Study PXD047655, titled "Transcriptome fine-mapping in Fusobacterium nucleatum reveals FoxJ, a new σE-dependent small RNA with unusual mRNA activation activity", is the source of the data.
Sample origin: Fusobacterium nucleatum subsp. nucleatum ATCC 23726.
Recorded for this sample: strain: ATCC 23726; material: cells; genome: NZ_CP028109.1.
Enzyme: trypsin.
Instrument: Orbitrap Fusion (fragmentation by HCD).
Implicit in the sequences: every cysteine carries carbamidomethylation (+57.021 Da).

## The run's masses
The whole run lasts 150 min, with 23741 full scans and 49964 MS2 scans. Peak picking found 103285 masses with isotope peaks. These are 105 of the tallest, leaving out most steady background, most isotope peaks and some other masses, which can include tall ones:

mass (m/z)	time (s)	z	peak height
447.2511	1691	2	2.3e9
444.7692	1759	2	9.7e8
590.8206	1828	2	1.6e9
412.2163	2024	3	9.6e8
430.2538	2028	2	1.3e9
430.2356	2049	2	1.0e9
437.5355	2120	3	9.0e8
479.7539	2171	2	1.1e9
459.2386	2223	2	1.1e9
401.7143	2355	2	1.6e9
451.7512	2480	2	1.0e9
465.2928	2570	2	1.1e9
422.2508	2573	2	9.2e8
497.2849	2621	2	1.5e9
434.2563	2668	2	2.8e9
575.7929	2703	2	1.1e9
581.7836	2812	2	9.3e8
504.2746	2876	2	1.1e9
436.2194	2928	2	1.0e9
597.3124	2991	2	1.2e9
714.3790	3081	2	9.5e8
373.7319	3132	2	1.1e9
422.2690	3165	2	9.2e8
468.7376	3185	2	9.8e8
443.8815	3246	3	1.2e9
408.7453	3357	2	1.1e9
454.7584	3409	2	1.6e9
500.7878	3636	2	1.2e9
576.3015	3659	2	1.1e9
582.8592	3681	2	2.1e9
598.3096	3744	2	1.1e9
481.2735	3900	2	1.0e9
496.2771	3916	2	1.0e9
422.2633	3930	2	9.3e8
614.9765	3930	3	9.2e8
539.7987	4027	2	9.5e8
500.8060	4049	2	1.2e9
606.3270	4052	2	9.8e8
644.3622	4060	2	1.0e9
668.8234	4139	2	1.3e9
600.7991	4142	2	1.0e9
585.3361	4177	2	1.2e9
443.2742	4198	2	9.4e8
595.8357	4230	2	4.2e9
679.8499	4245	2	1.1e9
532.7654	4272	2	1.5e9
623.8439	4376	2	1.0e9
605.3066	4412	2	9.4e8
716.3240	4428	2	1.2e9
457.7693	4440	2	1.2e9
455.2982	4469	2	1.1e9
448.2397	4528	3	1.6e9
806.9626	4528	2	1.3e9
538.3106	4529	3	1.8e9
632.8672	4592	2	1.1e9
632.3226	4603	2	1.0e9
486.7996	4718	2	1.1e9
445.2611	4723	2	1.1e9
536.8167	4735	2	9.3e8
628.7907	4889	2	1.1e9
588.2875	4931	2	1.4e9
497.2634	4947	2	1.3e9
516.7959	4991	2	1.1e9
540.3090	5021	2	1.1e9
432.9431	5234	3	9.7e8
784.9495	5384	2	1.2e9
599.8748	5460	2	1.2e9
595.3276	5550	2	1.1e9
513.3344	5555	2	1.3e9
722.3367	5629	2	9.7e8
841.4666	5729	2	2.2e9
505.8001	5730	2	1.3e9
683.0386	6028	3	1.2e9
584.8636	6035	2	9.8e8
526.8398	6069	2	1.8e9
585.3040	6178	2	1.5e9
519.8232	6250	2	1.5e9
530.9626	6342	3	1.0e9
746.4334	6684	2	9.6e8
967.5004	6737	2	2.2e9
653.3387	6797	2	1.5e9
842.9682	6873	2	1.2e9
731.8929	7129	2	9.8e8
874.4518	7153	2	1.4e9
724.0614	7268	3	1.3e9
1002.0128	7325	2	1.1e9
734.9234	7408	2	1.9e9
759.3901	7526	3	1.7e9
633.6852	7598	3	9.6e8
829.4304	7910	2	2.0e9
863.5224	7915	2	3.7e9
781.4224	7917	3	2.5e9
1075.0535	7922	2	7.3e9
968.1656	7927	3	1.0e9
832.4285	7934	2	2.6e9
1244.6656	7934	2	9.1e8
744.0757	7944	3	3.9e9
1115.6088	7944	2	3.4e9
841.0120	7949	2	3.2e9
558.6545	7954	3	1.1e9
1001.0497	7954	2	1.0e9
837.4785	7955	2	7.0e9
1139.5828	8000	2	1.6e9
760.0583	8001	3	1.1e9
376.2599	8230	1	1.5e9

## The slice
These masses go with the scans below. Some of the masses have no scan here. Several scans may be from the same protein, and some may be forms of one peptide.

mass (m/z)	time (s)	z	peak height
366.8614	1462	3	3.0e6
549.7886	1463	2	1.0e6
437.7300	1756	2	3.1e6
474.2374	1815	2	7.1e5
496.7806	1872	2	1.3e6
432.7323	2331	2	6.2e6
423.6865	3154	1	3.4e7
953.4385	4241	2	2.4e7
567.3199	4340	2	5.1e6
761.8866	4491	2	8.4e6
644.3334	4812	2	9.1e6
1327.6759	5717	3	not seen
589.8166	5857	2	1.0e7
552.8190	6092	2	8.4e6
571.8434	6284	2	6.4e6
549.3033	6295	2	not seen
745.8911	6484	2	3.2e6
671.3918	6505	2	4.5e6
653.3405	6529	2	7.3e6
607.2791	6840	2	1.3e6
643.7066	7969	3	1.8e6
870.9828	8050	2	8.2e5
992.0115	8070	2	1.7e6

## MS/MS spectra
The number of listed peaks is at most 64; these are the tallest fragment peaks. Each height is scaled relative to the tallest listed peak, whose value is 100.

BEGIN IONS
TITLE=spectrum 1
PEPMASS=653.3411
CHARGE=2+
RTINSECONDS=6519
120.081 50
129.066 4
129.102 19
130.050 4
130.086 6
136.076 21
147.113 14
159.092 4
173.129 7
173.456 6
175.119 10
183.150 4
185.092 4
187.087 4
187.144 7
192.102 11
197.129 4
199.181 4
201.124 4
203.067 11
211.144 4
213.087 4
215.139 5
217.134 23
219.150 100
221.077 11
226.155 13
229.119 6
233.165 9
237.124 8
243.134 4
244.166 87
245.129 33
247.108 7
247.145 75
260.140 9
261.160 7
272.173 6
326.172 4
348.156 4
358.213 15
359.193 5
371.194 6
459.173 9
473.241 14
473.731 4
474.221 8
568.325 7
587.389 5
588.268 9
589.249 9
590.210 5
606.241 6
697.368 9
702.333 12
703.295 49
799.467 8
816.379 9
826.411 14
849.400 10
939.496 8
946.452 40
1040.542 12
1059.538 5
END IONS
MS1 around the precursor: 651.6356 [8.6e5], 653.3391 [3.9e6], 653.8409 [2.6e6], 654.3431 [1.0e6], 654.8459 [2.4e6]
Sequence: VFLPFIDDDPK (confidence 99%)
Source protein: DUF4132 domain-containing protein (HMPREF0397_1478, D5RE43)
Peak identities: 147.113: y(1), 244.166: y(2), 359.193: y(3), 474.221: y(4), 589.249: y(5), 702.333: y(6), 849.400: y(7), 946.452: y(8), 473.731: y(8)^2+, 1059.538: y(9), 247.145: b(2), 129.102: y(1)-H2O, 130.086: y(1)-NH3, 226.155: y(2)-H2O, 219.150: a(2), 183.150: internal LP-CO, 185.092: internal DP-CO, 201.124: internal ID-CO, 211.144: internal LP, 213.087: internal DP, 217.134: internal PF-CO, 229.119: internal ID, 233.165: internal FL-CO, 245.129: internal PF, 261.160: internal FL, 358.213: internal FLP, 459.173: internal IDDD, 473.241: internal PFID, 588.268: internal PFIDD, 703.295: internal PFIDDD, 120.081: immonium F
Likely also present: YTTLEEFVFR (2+), giving 175.119: y(1), 568.325: y(4), 697.368: y(5), 826.411: y(6), 939.496: y(7), 1040.542: y(8)

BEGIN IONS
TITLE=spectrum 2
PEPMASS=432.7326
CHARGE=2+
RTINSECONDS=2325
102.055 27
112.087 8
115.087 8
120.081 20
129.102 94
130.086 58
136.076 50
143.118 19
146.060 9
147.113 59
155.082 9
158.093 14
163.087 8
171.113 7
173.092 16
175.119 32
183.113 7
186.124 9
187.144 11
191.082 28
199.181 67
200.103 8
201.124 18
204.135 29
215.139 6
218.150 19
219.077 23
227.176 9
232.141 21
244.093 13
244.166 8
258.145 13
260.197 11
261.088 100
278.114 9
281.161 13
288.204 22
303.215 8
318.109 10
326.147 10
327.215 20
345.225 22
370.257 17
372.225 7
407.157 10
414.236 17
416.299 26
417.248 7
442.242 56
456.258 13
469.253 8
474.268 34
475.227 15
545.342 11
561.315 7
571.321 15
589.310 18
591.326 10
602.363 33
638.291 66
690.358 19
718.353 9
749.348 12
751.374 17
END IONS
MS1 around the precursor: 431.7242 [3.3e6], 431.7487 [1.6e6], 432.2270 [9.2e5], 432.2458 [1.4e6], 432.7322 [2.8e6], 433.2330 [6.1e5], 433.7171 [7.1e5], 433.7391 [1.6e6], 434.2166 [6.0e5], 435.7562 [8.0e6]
Sequence: IIYNEGR (confidence 95%)
Source protein: DUF4132 domain-containing protein (HMPREF0397_1478, D5RE43)
Peak identities: 175.119: y(1), 232.141: y(2), 475.227: y(4), 638.291: y(5), 751.374: y(6), 227.176: b(2), 158.093: y(1)-NH3, 372.225: b(3)-H2O, 199.181: a(2), 407.157: internal YNE, 102.055: immonium E, 112.087: immonium R-NH3, 136.076: immonium Y

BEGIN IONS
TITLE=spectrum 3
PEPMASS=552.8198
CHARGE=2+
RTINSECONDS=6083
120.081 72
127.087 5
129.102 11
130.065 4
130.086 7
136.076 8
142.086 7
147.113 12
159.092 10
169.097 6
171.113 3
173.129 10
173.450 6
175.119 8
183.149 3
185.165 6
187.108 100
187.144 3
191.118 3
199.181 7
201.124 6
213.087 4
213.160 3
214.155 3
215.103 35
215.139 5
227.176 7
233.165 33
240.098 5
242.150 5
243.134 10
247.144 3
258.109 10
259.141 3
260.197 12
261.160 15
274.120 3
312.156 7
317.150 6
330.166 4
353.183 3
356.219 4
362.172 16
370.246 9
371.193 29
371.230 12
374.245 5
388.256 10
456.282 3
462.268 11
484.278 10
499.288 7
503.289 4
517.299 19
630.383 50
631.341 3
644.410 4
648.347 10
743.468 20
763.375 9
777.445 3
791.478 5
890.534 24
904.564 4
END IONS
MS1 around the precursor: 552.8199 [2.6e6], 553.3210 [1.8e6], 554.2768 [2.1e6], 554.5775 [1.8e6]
Sequence: DVFILEQIK (confidence 99%)
Source protein: DUF4132 domain-containing protein (HMPREF0397_1478, D5RE43)
Peak identities: 147.113: y(1), 260.197: y(2), 388.256: y(3), 517.299: y(4), 630.383: y(5), 743.468: y(6), 890.534: y(7), 215.103: b(2), 362.172: b(3), 129.102: y(1)-H2O, 130.086: y(1)-NH3, 370.246: y(3)-H2O, 371.230: y(3)-NH3, 499.288: y(4)-H2O, 187.108: a(2), 199.181: internal IL-CO, 214.155: internal QI-CO, 215.139: internal LE-CO, 227.176: internal IL, 233.165: internal FI-CO, 240.098: internal EQ-H2O, 242.150: internal QI, 243.134: internal LE, 247.144: internal VF, 258.109: internal EQ, 261.160: internal FI, 353.183: internal LEQ-H2O, 356.219: internal ILE, 371.193: internal LEQ, 374.245: internal FIL, 484.278: internal ILEQ, 503.289: internal FILE, 120.081: immonium F

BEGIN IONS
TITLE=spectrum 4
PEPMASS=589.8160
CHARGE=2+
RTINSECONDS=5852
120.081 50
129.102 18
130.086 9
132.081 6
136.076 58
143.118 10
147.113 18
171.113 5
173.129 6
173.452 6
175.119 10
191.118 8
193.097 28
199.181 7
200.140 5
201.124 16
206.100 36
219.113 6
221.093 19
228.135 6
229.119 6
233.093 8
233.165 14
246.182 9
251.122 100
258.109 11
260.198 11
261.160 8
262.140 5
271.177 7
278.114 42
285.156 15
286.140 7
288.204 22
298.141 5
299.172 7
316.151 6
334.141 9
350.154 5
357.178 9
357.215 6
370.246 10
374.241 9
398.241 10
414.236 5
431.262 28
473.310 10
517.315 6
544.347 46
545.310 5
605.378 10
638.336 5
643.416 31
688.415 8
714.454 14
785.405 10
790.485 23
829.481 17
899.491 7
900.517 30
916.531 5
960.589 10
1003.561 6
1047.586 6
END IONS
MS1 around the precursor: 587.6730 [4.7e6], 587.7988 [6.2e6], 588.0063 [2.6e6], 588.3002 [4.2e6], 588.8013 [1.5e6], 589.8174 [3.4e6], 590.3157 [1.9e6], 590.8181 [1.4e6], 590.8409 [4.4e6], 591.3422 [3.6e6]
Sequence: MFADAVLGNLK (confidence 99%)
Source protein: DUF4132 domain-containing protein (HMPREF0397_1478, D5RE43)
Peak identities: 147.113: y(1), 260.198: y(2), 374.241: y(3), 431.262: y(4), 544.347: y(5), 643.416: y(6), 714.454: y(7), 829.481: y(8), 900.517: y(9), 1047.586: y(10), 350.154: b(3), 129.102: y(1)-H2O, 130.086: y(1)-NH3, 357.215: y(3)-NH3, 414.236: y(4)-NH3, 251.122: a(2), 143.118: internal AV-CO, 171.113: internal AV, 191.118: internal FA-CO, 200.140: internal NL-CO, 219.113: internal FA, 228.135: internal NL, 258.109: internal ADA, 285.156: internal LGN, 286.140: internal DAV, 334.141: internal FAD, 357.178: internal ADAV, 398.241: internal LGNL, 120.081: immonium F

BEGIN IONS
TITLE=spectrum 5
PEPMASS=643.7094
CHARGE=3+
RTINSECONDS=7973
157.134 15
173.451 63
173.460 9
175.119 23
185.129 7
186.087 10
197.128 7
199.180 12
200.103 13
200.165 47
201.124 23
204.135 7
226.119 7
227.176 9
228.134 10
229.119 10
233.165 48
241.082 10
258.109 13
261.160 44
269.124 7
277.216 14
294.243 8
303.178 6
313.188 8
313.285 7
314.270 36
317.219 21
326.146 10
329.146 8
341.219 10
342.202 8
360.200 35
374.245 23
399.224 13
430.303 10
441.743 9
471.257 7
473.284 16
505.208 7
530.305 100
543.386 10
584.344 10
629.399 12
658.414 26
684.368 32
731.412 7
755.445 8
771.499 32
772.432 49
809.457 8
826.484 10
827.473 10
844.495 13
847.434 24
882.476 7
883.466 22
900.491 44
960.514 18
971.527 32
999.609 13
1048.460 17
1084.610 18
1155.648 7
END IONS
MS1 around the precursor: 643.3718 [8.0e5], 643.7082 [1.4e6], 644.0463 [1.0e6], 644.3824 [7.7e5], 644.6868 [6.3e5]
Sequence: LFIINATALAQEIGLGQR picked at isotope +1 (confidence 90%)
Source protein: Pyruvate synthase (nifJ, D5RD18)
Peak identities: 175.119: y(1), 303.178: y(2), 360.200: y(3), 473.284: y(4), 530.305: y(5), 772.432: y(7), 900.491: y(8), 971.527: y(9), 1084.610: y(10), 1155.648: y(11), 261.160: b(2), 374.245: b(3), 844.495: b(8), 882.476: y(8)-H2O, 883.466: y(8)-NH3, 441.743: y(8)-H2O^2+, 584.344: b(5)-NH3, 755.445: b(7)-H2O, 826.484: b(8)-H2O, 827.473: b(8)-NH3, 233.165: a(2), 157.134: internal AL-CO, 185.129: internal AL, 186.087: internal NA, 199.180: internal II-CO, 200.103: internal AQ, 227.176: internal II, 228.134: internal IN, 258.109: internal QE, 313.188: internal LAQ, 329.146: internal AQE, 341.219: internal IIN

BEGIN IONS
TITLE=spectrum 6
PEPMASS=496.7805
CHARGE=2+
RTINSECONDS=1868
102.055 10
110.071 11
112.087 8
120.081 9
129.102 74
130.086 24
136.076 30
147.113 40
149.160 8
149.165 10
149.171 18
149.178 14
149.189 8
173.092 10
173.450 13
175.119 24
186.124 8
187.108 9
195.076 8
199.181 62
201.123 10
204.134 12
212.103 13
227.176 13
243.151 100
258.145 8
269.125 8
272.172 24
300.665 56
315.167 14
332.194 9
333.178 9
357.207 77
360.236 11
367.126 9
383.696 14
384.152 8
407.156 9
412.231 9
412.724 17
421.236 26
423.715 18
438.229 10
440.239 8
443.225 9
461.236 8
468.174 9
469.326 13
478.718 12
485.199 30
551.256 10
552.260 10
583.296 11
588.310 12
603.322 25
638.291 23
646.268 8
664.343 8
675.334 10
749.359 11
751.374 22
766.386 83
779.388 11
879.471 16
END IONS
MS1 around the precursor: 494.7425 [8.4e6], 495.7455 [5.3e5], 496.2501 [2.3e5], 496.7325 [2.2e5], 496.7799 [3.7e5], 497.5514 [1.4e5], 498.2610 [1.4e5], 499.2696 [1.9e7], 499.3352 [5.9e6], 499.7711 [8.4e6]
Relative to scan 2, the neutral mass is about 128.10 Da heavier. The peaks in common include that scan's b(2). Moved by the same mass: that scan's y(2) to 360.236 (y(3) here), y(4) to 603.322 (y(5) here), y(5) to 766.386 (y(6) here), y(6) to 879.471 (y(7) here).
Sequence: IIYNEGRK (confidence 80%)
Source protein: DUF4132 domain-containing protein (HMPREF0397_1478, D5RE43), if the peptide is right
Peak identities: 147.113: y(1), 360.236: y(3), 603.322: y(5), 766.386: y(6), 383.696: y(6)^2+, 879.471: y(7), 440.239: y(7)^2+, 227.176: b(2), 129.102: y(1)-H2O, 130.086: y(1)-NH3, 749.359: y(6)-NH3, 199.181: a(2), 407.156: internal YNE, 102.055: immonium E, 112.087: immonium R-NH3, 136.076: immonium Y

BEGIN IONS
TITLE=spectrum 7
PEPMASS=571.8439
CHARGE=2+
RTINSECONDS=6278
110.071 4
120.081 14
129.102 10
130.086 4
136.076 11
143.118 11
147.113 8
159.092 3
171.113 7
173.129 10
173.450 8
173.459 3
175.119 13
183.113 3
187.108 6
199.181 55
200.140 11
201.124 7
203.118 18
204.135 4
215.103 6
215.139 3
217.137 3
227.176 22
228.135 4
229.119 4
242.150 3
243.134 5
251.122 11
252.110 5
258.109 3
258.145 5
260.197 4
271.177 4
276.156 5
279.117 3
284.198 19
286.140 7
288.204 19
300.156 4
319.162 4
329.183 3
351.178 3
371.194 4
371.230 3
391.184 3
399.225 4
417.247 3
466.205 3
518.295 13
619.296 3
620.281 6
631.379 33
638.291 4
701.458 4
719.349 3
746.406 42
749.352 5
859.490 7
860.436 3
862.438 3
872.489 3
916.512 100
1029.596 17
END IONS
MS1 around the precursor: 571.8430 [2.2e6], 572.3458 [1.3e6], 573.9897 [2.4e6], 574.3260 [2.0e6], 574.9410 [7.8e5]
Sequence: ILGIDITELR (confidence 99%)
Source protein: DUF4132 domain-containing protein (HMPREF0397_1478, D5RE43)
Peak identities: 175.119: y(1), 288.204: y(2), 417.247: y(3), 518.295: y(4), 631.379: y(5), 746.406: y(6), 859.490: y(7), 916.512: y(8), 1029.596: y(9), 227.176: b(2), 284.198: b(3), 271.177: y(2)-NH3, 199.181: a(2), 143.118: internal LG-CO, 171.113: internal LG, 201.124: internal ID-CO, 215.139: internal IT, 229.119: internal ID, 243.134: internal EL, 286.140: internal GID, 399.225: internal LGID

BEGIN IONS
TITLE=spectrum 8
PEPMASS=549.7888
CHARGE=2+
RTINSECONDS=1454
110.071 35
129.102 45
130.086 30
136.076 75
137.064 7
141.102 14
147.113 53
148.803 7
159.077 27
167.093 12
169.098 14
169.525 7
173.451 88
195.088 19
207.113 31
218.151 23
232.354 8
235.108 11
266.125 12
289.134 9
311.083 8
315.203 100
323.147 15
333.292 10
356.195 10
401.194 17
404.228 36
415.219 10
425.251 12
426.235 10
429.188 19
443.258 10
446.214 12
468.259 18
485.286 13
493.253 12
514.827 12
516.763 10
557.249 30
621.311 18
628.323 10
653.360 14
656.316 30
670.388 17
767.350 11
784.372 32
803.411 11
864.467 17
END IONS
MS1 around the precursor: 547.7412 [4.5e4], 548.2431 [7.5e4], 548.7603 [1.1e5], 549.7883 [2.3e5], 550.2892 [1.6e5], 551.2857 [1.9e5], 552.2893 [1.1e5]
Sequence: YAGHQVQPAK (confidence 99%)
Source protein: DUF4132 domain-containing protein (HMPREF0397_1478, D5RE43)
Peak identities: 147.113: y(1), 218.151: y(2), 315.203: y(3), 443.258: y(4), 670.388: y(6), 404.228: y(7)^2+, 864.467: y(8), 468.259: y(9)^2+, 235.108: b(2), 429.188: b(4), 557.249: b(5), 656.316: b(6), 784.372: b(7), 129.102: y(1)-H2O, 130.086: y(1)-NH3, 425.251: y(4)-H2O, 426.235: y(4)-NH3, 653.360: y(6)-NH3, 767.350: b(7)-NH3, 207.113: a(2), 401.194: a(4), 628.323: a(6), 141.102: internal PA-CO, 167.093: internal GH-CO, 169.098: internal PA, 195.088: internal GH, 266.125: internal HQ, 323.147: internal GHQ, 356.195: internal QVQ, 493.253: internal HQVQ, 110.071: immonium H, 136.076: immonium Y

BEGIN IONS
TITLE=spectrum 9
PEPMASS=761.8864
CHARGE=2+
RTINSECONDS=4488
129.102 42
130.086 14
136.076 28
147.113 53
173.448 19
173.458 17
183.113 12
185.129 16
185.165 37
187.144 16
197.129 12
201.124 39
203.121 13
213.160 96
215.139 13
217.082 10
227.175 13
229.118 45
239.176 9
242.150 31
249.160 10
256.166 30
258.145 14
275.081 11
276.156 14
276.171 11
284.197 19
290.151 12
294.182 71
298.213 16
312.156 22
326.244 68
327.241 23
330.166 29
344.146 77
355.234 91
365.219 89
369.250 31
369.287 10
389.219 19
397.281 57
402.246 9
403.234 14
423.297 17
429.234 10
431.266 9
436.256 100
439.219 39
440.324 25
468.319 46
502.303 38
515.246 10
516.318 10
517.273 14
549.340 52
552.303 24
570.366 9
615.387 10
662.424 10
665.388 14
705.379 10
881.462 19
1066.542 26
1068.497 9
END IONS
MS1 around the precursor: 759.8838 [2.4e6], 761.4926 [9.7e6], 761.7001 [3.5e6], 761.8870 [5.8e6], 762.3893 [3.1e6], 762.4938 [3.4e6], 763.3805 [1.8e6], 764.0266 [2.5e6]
Sequence: IDDLGQSEIIYEK (confidence 99%)
Source protein: DUF4132 domain-containing protein (HMPREF0397_1478, D5RE43)
Peak identities: 147.113: y(1), 276.156: y(2), 439.219: y(3), 552.303: y(4), 665.388: y(5), 881.462: y(7), 1066.542: y(9), 229.118: b(2), 344.146: b(3), 129.102: y(1)-H2O, 130.086: y(1)-NH3, 258.145: y(2)-H2O, 201.124: a(2), 312.156: internal SEI-H2O, 330.166: internal SEI, 136.076: immonium Y

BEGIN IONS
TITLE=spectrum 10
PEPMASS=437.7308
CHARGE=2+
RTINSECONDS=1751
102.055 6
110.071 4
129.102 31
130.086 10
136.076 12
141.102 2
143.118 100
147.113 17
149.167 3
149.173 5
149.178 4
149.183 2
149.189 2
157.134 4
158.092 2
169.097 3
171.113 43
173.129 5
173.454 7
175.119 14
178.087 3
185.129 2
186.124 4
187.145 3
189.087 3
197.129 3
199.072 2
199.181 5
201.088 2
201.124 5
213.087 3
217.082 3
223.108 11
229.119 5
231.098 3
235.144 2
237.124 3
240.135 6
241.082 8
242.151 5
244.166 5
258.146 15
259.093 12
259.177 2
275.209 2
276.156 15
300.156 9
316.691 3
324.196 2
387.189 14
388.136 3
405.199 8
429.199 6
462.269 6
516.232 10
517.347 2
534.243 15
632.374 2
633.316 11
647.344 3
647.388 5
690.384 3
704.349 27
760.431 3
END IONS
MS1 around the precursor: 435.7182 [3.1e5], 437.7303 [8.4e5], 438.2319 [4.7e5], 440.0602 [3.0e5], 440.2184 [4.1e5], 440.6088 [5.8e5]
Sequence: AVAVEEEK (confidence 99%)
Source protein: Uncharacterized protein (HMPREF0397_1679, D5REP4)
Peak identities: 147.113: y(1), 276.156: y(2), 405.199: y(3), 534.243: y(4), 633.316: y(5), 704.349: y(6), 171.113: b(2), 242.151: b(3), 129.102: y(1)-H2O, 130.086: y(1)-NH3, 258.146: y(2)-H2O, 387.189: y(3)-H2O, 516.232: y(4)-H2O, 143.118: a(2), 201.124: internal VE-CO, 229.119: internal VE, 231.098: internal EE-CO, 241.082: internal EE-H2O, 259.093: internal EE, 300.156: internal AVE, 388.136: internal EEE, 429.199: internal AVEE, 102.055: immonium E

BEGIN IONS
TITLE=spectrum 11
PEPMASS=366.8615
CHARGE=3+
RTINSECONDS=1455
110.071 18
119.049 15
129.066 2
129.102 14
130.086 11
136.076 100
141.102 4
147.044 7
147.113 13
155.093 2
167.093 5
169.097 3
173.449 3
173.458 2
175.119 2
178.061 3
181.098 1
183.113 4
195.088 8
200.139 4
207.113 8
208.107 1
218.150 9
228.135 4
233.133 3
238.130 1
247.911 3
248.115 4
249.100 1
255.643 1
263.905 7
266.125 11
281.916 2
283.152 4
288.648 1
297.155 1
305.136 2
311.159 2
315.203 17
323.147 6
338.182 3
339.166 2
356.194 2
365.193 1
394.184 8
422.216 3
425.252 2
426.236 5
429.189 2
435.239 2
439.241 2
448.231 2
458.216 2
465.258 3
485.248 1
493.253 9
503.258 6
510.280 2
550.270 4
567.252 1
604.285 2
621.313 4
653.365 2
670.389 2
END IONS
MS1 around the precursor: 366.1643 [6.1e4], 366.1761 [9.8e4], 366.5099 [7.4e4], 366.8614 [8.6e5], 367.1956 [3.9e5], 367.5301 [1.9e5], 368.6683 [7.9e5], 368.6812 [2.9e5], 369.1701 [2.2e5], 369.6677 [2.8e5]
The same neutral mass as scan 8, in a different charge state and at about the same time. Recurring here: that scan's b(4), y(1), y(2), y(3) and y(6).
Sequence: YAGHQVQPAK (confidence 90%)
Source protein: DUF4132 domain-containing protein (HMPREF0397_1478, D5RE43)
Peak identities: 147.113: y(1), 218.150: y(2), 315.203: y(3), 670.389: y(6), 429.189: b(4), 129.102: y(1)-H2O, 130.086: y(1)-NH3, 200.139: y(2)-H2O, 425.252: y(4)-H2O, 426.236: y(4)-NH3, 653.365: y(6)-NH3, 207.113: a(2), 129.066: internal AG, 141.102: internal PA-CO, 167.093: internal GH-CO, 169.097: internal PA, 195.088: internal GH, 228.135: internal QV, 238.130: internal HQ-CO, 266.125: internal HQ, 297.155: internal QPA, 323.147: internal GHQ, 356.194: internal QVQ, 365.193: internal HQV, 394.184: internal AGHQ, 422.216: internal GHQV, 493.253: internal HQVQ, 110.071: immonium H, 136.076: immonium Y

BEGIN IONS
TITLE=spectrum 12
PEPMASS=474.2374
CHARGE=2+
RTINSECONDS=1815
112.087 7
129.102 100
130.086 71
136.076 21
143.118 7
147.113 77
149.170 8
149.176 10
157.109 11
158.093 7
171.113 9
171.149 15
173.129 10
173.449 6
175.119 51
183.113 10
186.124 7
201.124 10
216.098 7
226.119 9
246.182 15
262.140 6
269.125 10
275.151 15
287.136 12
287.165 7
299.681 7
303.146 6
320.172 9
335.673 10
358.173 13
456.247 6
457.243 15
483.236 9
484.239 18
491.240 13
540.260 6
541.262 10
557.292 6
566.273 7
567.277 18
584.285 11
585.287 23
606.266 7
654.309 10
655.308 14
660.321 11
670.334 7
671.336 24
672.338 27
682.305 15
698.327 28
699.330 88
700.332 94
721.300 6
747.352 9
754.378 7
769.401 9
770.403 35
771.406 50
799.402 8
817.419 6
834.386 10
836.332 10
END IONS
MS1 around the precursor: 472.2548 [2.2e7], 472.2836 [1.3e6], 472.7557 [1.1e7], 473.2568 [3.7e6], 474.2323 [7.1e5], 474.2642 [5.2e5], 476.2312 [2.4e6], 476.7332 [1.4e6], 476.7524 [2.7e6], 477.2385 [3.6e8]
Sequence: ISSPTDAEK (confidence 99%)
Source protein: DUF4132 domain-containing protein (HMPREF0397_1478, D5RE43)
Peak identities: 147.113: y(1), 660.321: y(6), 747.352: y(7), 834.386: y(8), 201.124: b(2), 129.102: y(1)-H2O, 130.086: y(1)-NH3, 183.113: b(2)-H2O, 654.309: b(7)-H2O, 173.129: a(2)

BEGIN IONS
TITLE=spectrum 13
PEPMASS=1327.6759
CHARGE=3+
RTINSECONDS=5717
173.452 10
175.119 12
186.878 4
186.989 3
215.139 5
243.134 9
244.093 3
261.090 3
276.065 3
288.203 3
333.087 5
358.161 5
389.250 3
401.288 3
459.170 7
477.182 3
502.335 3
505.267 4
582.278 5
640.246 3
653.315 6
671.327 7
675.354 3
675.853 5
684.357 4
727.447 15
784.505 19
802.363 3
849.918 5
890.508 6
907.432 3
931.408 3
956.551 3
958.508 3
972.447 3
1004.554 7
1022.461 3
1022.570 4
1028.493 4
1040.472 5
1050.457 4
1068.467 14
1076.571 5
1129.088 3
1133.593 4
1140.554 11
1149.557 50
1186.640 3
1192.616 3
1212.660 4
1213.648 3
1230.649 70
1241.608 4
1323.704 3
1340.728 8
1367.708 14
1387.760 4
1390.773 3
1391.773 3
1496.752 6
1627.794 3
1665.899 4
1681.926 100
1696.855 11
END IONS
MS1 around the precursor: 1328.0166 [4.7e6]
Sequence: no peptide assigned

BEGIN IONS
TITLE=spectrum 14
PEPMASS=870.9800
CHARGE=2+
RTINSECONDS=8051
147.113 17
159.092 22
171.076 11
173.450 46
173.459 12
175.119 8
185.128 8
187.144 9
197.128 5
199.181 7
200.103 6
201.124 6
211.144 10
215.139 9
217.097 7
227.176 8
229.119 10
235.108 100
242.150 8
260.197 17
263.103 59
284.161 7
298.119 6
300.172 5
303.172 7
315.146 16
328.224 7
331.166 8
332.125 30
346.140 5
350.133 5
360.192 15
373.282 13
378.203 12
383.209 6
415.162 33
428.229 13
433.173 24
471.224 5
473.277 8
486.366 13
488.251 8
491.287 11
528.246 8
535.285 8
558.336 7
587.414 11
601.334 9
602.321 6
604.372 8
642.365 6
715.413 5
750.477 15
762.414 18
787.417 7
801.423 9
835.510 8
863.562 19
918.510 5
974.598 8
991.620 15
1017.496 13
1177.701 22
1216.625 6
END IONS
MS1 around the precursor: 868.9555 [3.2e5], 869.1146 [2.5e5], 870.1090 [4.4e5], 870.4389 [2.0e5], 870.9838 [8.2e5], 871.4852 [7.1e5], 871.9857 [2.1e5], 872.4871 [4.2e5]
Sequence: DFSTLWQLYTLLLK (confidence 99%)
Source protein: DUF4132 domain-containing protein (HMPREF0397_1478, D5RE43)
Peak identities: 147.113: y(1), 260.197: y(2), 373.282: y(3), 486.366: y(4), 587.414: y(5), 750.477: y(6), 863.562: y(7), 991.620: y(8), 1177.701: y(9), 263.103: b(2), 350.133: b(3), 974.598: y(8)-NH3, 332.125: b(3)-H2O, 433.173: b(4)-H2O, 235.108: a(2), 187.144: internal TL-CO, 197.128: internal TL-H2O, 199.181: internal LL-CO, 215.139: internal TL, 227.176: internal LL, 242.150: internal QL, 300.172: internal LW, 315.146: internal WQ, 328.224: internal TLL, 360.192: internal LYT-H2O, 378.203: internal LYT, 428.229: internal LWQ, 488.251: internal STLW, 491.287: internal LYTL, 159.092: immonium W

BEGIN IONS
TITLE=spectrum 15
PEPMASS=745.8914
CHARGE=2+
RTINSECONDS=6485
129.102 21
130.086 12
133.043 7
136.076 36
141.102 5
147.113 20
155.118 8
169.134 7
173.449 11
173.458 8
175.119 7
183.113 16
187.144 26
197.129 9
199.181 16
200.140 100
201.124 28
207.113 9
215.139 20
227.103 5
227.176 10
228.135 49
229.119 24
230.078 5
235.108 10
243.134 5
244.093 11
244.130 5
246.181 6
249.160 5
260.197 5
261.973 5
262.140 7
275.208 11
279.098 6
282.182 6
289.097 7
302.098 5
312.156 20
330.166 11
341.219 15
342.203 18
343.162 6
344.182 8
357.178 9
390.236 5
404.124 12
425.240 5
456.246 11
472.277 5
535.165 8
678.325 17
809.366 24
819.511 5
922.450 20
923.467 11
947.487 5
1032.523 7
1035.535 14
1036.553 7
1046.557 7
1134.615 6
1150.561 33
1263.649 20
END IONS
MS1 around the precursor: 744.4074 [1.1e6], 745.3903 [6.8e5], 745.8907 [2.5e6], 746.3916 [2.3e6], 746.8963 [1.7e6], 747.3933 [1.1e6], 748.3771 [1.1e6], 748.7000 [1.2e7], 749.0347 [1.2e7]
Sequence: NLIDLLMCQDKK (confidence 99%)
Source protein: DUF4132 domain-containing protein (HMPREF0397_1478, D5RE43)
Peak identities: 147.113: y(1), 275.208: y(2), 390.236: y(3), 678.325: y(5), 809.366: y(6), 922.450: y(7), 1035.535: y(8), 1150.561: y(9), 1263.649: y(10), 228.135: b(2), 341.219: b(3), 456.246: b(4), 129.102: y(1)-H2O, 130.086: y(1)-NH3, 200.140: a(2), 199.181: internal LI-CO, 201.124: internal ID-CO, 227.176: internal LI, 229.119: internal ID, 244.093: internal QD, 244.130: internal DK, 289.097: internal CQ, 342.203: internal LID, 404.124: internal CQD, 535.165: internal MCQD, 133.043: immonium C(cam)

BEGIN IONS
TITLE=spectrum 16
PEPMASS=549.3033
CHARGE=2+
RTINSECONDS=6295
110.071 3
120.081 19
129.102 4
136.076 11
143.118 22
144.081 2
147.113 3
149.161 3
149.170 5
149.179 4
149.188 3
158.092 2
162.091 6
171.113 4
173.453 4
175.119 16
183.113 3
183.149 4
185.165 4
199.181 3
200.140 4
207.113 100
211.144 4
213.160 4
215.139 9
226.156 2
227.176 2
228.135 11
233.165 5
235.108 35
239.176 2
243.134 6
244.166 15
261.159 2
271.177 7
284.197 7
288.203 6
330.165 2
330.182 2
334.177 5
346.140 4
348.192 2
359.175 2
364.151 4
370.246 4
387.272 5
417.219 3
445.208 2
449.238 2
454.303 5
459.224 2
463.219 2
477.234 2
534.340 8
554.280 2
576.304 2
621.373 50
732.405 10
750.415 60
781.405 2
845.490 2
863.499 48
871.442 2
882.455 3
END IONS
Sequence: SFIESFVLR (confidence 99%)
Source protein: DUF4132 domain-containing protein (HMPREF0397_1478, D5RE43)
Peak identities: 175.119: y(1), 288.203: y(2), 387.272: y(3), 534.340: y(4), 621.373: y(5), 750.415: y(6), 863.499: y(7), 235.108: b(2), 348.192: b(3), 477.234: b(4), 158.092: y(1)-NH3, 271.177: y(2)-NH3, 370.246: y(3)-NH3, 732.405: y(6)-H2O, 845.490: y(7)-H2O, 330.182: b(3)-H2O, 459.224: b(4)-H2O, 207.113: a(2), 449.238: a(4), 185.165: internal VL-CO, 213.160: internal VL, 215.139: internal IE-CO, 233.165: internal FI-CO, 243.134: internal IE, 261.159: internal FI, 330.165: internal IES, 334.177: internal SFV, 346.140: internal ESF-H2O, 364.151: internal ESF, 463.219: internal ESFV, 120.081: immonium F

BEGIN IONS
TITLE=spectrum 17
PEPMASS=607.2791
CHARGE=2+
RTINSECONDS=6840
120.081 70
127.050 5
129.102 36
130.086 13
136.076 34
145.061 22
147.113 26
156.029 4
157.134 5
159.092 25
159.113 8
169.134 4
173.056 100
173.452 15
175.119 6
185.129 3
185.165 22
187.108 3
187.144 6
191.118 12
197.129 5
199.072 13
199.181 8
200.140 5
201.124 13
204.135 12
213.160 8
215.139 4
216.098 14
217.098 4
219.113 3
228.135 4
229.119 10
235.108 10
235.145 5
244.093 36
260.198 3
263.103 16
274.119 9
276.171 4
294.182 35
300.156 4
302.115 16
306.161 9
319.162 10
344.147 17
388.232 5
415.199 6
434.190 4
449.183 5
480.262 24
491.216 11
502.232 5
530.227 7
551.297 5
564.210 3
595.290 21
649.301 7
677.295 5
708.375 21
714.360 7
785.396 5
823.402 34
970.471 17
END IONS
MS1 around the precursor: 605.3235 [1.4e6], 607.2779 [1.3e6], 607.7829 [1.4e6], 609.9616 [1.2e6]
Sequence: DGAFDIDWFK (confidence 99%)
Source protein: DUF4132 domain-containing protein (HMPREF0397_1478, D5RE43)
Peak identities: 147.113: y(1), 294.182: y(2), 480.262: y(3), 595.290: y(4), 708.375: y(5), 823.402: y(6), 970.471: y(7), 173.056: b(2), 244.093: b(3), 129.102: y(1)-H2O, 130.086: y(1)-NH3, 276.171: y(2)-H2O, 145.061: a(2), 216.098: a(3), 191.118: internal AF-CO, 201.124: internal DI-CO, 219.113: internal AF, 229.119: internal DI, 235.108: internal FD-CO, 263.103: internal FD, 274.119: internal DW-CO, 302.115: internal DW, 344.147: internal DID, 415.199: internal IDW, 449.183: internal DWF, 491.216: internal FDID, 530.227: internal DIDW, 120.081: immonium F, 159.092: immonium W

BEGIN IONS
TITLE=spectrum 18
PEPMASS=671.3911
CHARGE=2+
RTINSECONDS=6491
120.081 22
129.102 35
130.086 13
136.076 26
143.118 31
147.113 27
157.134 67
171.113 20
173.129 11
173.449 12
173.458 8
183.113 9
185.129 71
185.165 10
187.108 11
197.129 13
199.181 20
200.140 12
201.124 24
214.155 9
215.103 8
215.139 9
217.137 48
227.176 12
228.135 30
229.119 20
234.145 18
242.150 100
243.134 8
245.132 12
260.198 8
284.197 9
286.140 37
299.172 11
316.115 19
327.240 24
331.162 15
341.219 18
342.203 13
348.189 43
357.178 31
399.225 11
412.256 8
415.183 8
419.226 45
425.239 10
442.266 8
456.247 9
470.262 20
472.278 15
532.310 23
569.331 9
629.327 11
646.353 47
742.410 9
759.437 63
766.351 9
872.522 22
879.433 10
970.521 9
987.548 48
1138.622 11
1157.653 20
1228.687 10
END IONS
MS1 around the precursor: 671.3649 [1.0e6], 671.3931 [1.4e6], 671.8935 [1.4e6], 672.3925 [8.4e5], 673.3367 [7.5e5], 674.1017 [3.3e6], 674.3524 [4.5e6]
Sequence: LAGLDILNLANSK (confidence 99%)
Source protein: DUF4132 domain-containing protein (HMPREF0397_1478, D5RE43)
Peak identities: 147.113: y(1), 234.145: y(2), 348.189: y(3), 419.226: y(4), 532.310: y(5), 646.353: y(6), 759.437: y(7), 872.522: y(8), 987.548: y(9), 1157.653: y(11), 1228.687: y(12), 185.129: b(2), 242.150: b(3), 470.262: b(5), 129.102: y(1)-H2O, 130.086: y(1)-NH3, 331.162: y(3)-NH3, 629.327: y(6)-NH3, 742.410: y(7)-NH3, 970.521: y(9)-NH3, 157.134: a(2), 214.155: a(3), 442.266: a(5), 143.118: internal GL-CO, 171.113: internal GL, 199.181: internal IL-CO, 200.140: internal LN-CO, 201.124: internal LD-CO, 227.176: internal IL, 228.135: internal LN, 229.119: internal LD, 286.140: internal GLD, 299.172: internal NLA, 341.219: internal ILN, 342.203: internal LDI, 357.178: internal AGLD, 399.225: internal GLDI, 412.256: internal LNLA, 456.247: internal DILN

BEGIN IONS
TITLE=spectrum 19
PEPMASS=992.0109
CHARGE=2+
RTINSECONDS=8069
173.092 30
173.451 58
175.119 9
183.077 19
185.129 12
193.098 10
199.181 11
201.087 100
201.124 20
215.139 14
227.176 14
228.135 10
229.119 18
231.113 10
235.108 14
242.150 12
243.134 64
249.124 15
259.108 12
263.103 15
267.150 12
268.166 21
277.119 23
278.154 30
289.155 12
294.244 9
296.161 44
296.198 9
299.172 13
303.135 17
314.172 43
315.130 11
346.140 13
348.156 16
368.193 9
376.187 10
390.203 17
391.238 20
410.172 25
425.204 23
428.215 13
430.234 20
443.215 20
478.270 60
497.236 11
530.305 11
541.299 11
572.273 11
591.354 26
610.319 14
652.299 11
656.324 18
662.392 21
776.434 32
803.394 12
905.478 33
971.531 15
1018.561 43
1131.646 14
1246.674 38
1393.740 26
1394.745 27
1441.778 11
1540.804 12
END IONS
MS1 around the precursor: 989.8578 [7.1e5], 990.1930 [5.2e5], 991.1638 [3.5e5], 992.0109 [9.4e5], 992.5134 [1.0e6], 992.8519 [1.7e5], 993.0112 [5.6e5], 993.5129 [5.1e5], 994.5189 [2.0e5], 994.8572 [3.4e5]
Sequence: EALEFFDILENALSLMK (confidence 50%) / EALEFFDILENAISLMK (confidence 50%)
These differ only by I and L, which have the same mass.
Source protein: DUF4132 domain-containing protein (HMPREF0397_1478, D5RE43)
Peak identities (best match): 278.154: y(2), 391.238: y(3), 478.270: y(4), 591.354: y(5), 662.392: y(6), 776.434: y(7), 905.478: y(8), 1018.561: y(9), 1131.646: y(10), 1246.674: y(11), 1393.740: y(12), 1540.804: y(13), 201.087: b(2), 314.172: b(3), 443.215: b(4), 183.077: b(2)-H2O, 296.161: b(3)-H2O, 425.204: b(4)-H2O, 572.273: b(5)-H2O, 173.092: a(2), 185.129: internal AL, 199.181: internal IL-CO, 201.124: internal LS, 215.139: internal LE-CO, 227.176: internal IL, 229.119: internal DI, 235.108: internal FD-CO, 243.134: internal LE, 249.124: internal EF-CO, 259.108: internal EF-H2O, 263.103: internal FD, 277.119: internal EF, 299.172: internal NAL, 315.130: internal ENA, 376.187: internal FDI, 390.203: internal LEF, 410.172: internal FFD, 428.215: internal LENA, 1394.745: y(12) 13C

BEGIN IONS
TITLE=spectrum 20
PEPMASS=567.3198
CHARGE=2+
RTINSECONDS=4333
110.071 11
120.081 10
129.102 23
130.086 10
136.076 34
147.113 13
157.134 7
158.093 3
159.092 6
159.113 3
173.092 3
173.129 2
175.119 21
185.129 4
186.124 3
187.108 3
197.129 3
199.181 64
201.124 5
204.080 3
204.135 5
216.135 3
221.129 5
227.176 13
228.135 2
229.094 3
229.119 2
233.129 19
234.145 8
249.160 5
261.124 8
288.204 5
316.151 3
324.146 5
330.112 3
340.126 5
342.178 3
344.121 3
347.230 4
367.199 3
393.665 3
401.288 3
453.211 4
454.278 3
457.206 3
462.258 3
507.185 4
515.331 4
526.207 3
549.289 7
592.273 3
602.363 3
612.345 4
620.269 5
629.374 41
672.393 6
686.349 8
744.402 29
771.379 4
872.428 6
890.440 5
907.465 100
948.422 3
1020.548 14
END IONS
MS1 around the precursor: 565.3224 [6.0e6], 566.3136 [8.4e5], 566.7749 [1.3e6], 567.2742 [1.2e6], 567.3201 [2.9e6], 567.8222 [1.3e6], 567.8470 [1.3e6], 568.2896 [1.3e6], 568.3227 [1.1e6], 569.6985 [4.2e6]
Sequence: IIYDNNLIR (confidence 99%)
Source protein: DUF4132 domain-containing protein (HMPREF0397_1478, D5RE43)
Peak identities: 175.119: y(1), 288.204: y(2), 401.288: y(3), 515.331: y(4), 629.374: y(5), 744.402: y(6), 907.465: y(7), 1020.548: y(8), 227.176: b(2), 158.093: y(1)-NH3, 612.345: y(5)-NH3, 890.440: y(7)-NH3, 199.181: a(2), 228.135: internal NL, 229.094: internal NN, 342.178: internal NNL, 344.121: internal DNN, 457.206: internal DNNL, 507.185: internal YDNN, 136.076: immonium Y

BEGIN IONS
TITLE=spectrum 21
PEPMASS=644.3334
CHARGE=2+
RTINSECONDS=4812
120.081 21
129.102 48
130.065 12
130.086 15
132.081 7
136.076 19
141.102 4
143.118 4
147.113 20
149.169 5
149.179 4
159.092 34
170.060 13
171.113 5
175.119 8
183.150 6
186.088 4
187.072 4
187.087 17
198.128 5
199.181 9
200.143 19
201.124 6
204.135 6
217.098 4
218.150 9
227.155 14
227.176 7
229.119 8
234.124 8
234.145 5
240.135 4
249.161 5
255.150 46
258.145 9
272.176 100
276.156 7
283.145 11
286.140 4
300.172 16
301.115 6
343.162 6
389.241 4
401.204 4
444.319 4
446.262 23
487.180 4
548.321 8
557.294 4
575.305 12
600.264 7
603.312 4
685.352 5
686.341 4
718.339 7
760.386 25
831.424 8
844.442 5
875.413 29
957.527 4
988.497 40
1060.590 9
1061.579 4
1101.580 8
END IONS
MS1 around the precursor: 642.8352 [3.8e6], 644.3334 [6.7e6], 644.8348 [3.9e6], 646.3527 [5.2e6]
Sequence: WIIDGQEGLEK (confidence 99%)
Source protein: DUF4132 domain-containing protein (HMPREF0397_1478, D5RE43)
Peak identities: 147.113: y(1), 276.156: y(2), 389.241: y(3), 446.262: y(4), 575.305: y(5), 760.386: y(7), 875.413: y(8), 988.497: y(9), 1101.580: y(10), 300.172: b(2), 129.102: y(1)-H2O, 130.086: y(1)-NH3, 258.145: y(2)-H2O, 557.294: y(5)-H2O, 685.352: y(6)-H2O, 686.341: y(6)-NH3, 272.176: a(2), 143.118: internal GL-CO, 171.113: internal GL, 186.088: internal GQ, 187.072: internal EG, 199.181: internal II-CO, 201.124: internal ID-CO, 227.176: internal II, 229.119: internal ID, 286.140: internal IDG, 301.115: internal DGQ, 159.092: immonium W

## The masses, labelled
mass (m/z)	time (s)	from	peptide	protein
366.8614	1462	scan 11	YAGHQVQPAK	DUF4132 domain-containing protein (D5RE43)
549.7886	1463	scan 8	YAGHQVQPAK	DUF4132 domain-containing protein (D5RE43)
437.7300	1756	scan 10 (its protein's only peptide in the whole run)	AVAVEEEK	Uncharacterized protein (D5REP4) (rests on one peptide)
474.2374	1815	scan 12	ISSPTDAEK	DUF4132 domain-containing protein (D5RE43)
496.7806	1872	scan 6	IIYNEGRK (uncertain)	DUF4132 domain-containing protein (D5RE43), if the peptide is right
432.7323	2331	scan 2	IIYNEGR	DUF4132 domain-containing protein (D5RE43)
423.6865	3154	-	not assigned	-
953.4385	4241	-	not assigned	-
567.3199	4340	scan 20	IIYDNNLIR	DUF4132 domain-containing protein (D5RE43)
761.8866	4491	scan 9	IDDLGQSEIIYEK	DUF4132 domain-containing protein (D5RE43)
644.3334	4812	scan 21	WIIDGQEGLEK	DUF4132 domain-containing protein (D5RE43)
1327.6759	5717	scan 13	not assigned	-
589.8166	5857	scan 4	MFADAVLGNLK	DUF4132 domain-containing protein (D5RE43)
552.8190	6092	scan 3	DVFILEQIK	DUF4132 domain-containing protein (D5RE43)
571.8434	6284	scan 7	ILGIDITELR	DUF4132 domain-containing protein (D5RE43)
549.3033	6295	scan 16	SFIESFVLR	DUF4132 domain-containing protein (D5RE43)
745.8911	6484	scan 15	NLIDLLMCQDKK	DUF4132 domain-containing protein (D5RE43)
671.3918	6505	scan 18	LAGLDILNLANSK	DUF4132 domain-containing protein (D5RE43)
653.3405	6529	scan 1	VFLPFIDDDPK	DUF4132 domain-containing protein (D5RE43)
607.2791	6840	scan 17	DGAFDIDWFK	DUF4132 domain-containing protein (D5RE43)
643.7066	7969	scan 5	LFIINATALAQEIGLGQR picked at isotope +1	nifJ
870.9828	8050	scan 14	DFSTLWQLYTLLLK	DUF4132 domain-containing protein (D5RE43)
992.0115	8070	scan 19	EALEFFDILENALSLMK (I or L uncertain)	DUF4132 domain-containing protein (D5RE43)

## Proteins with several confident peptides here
- Scans 1, 2, 3, 4, 7, 8, 9, 11, 12, 14, 15, 16, 17, 18, 19, 20 and 21: 16 peptides of DUF4132 domain-containing protein (HMPREF0397_1478, D5RE43). These scans cover residues 249-257, 417-433, 553-564, 583-595, 612-620, 761-774, 795-804, 909-917, 1019-1025, 1180-1189, 1221-1231, 1342-1354, 1509-1518, 1528-1538, 1683-1693 and 1712-1720 of its 1720 residues. Scan 6 may belong here too.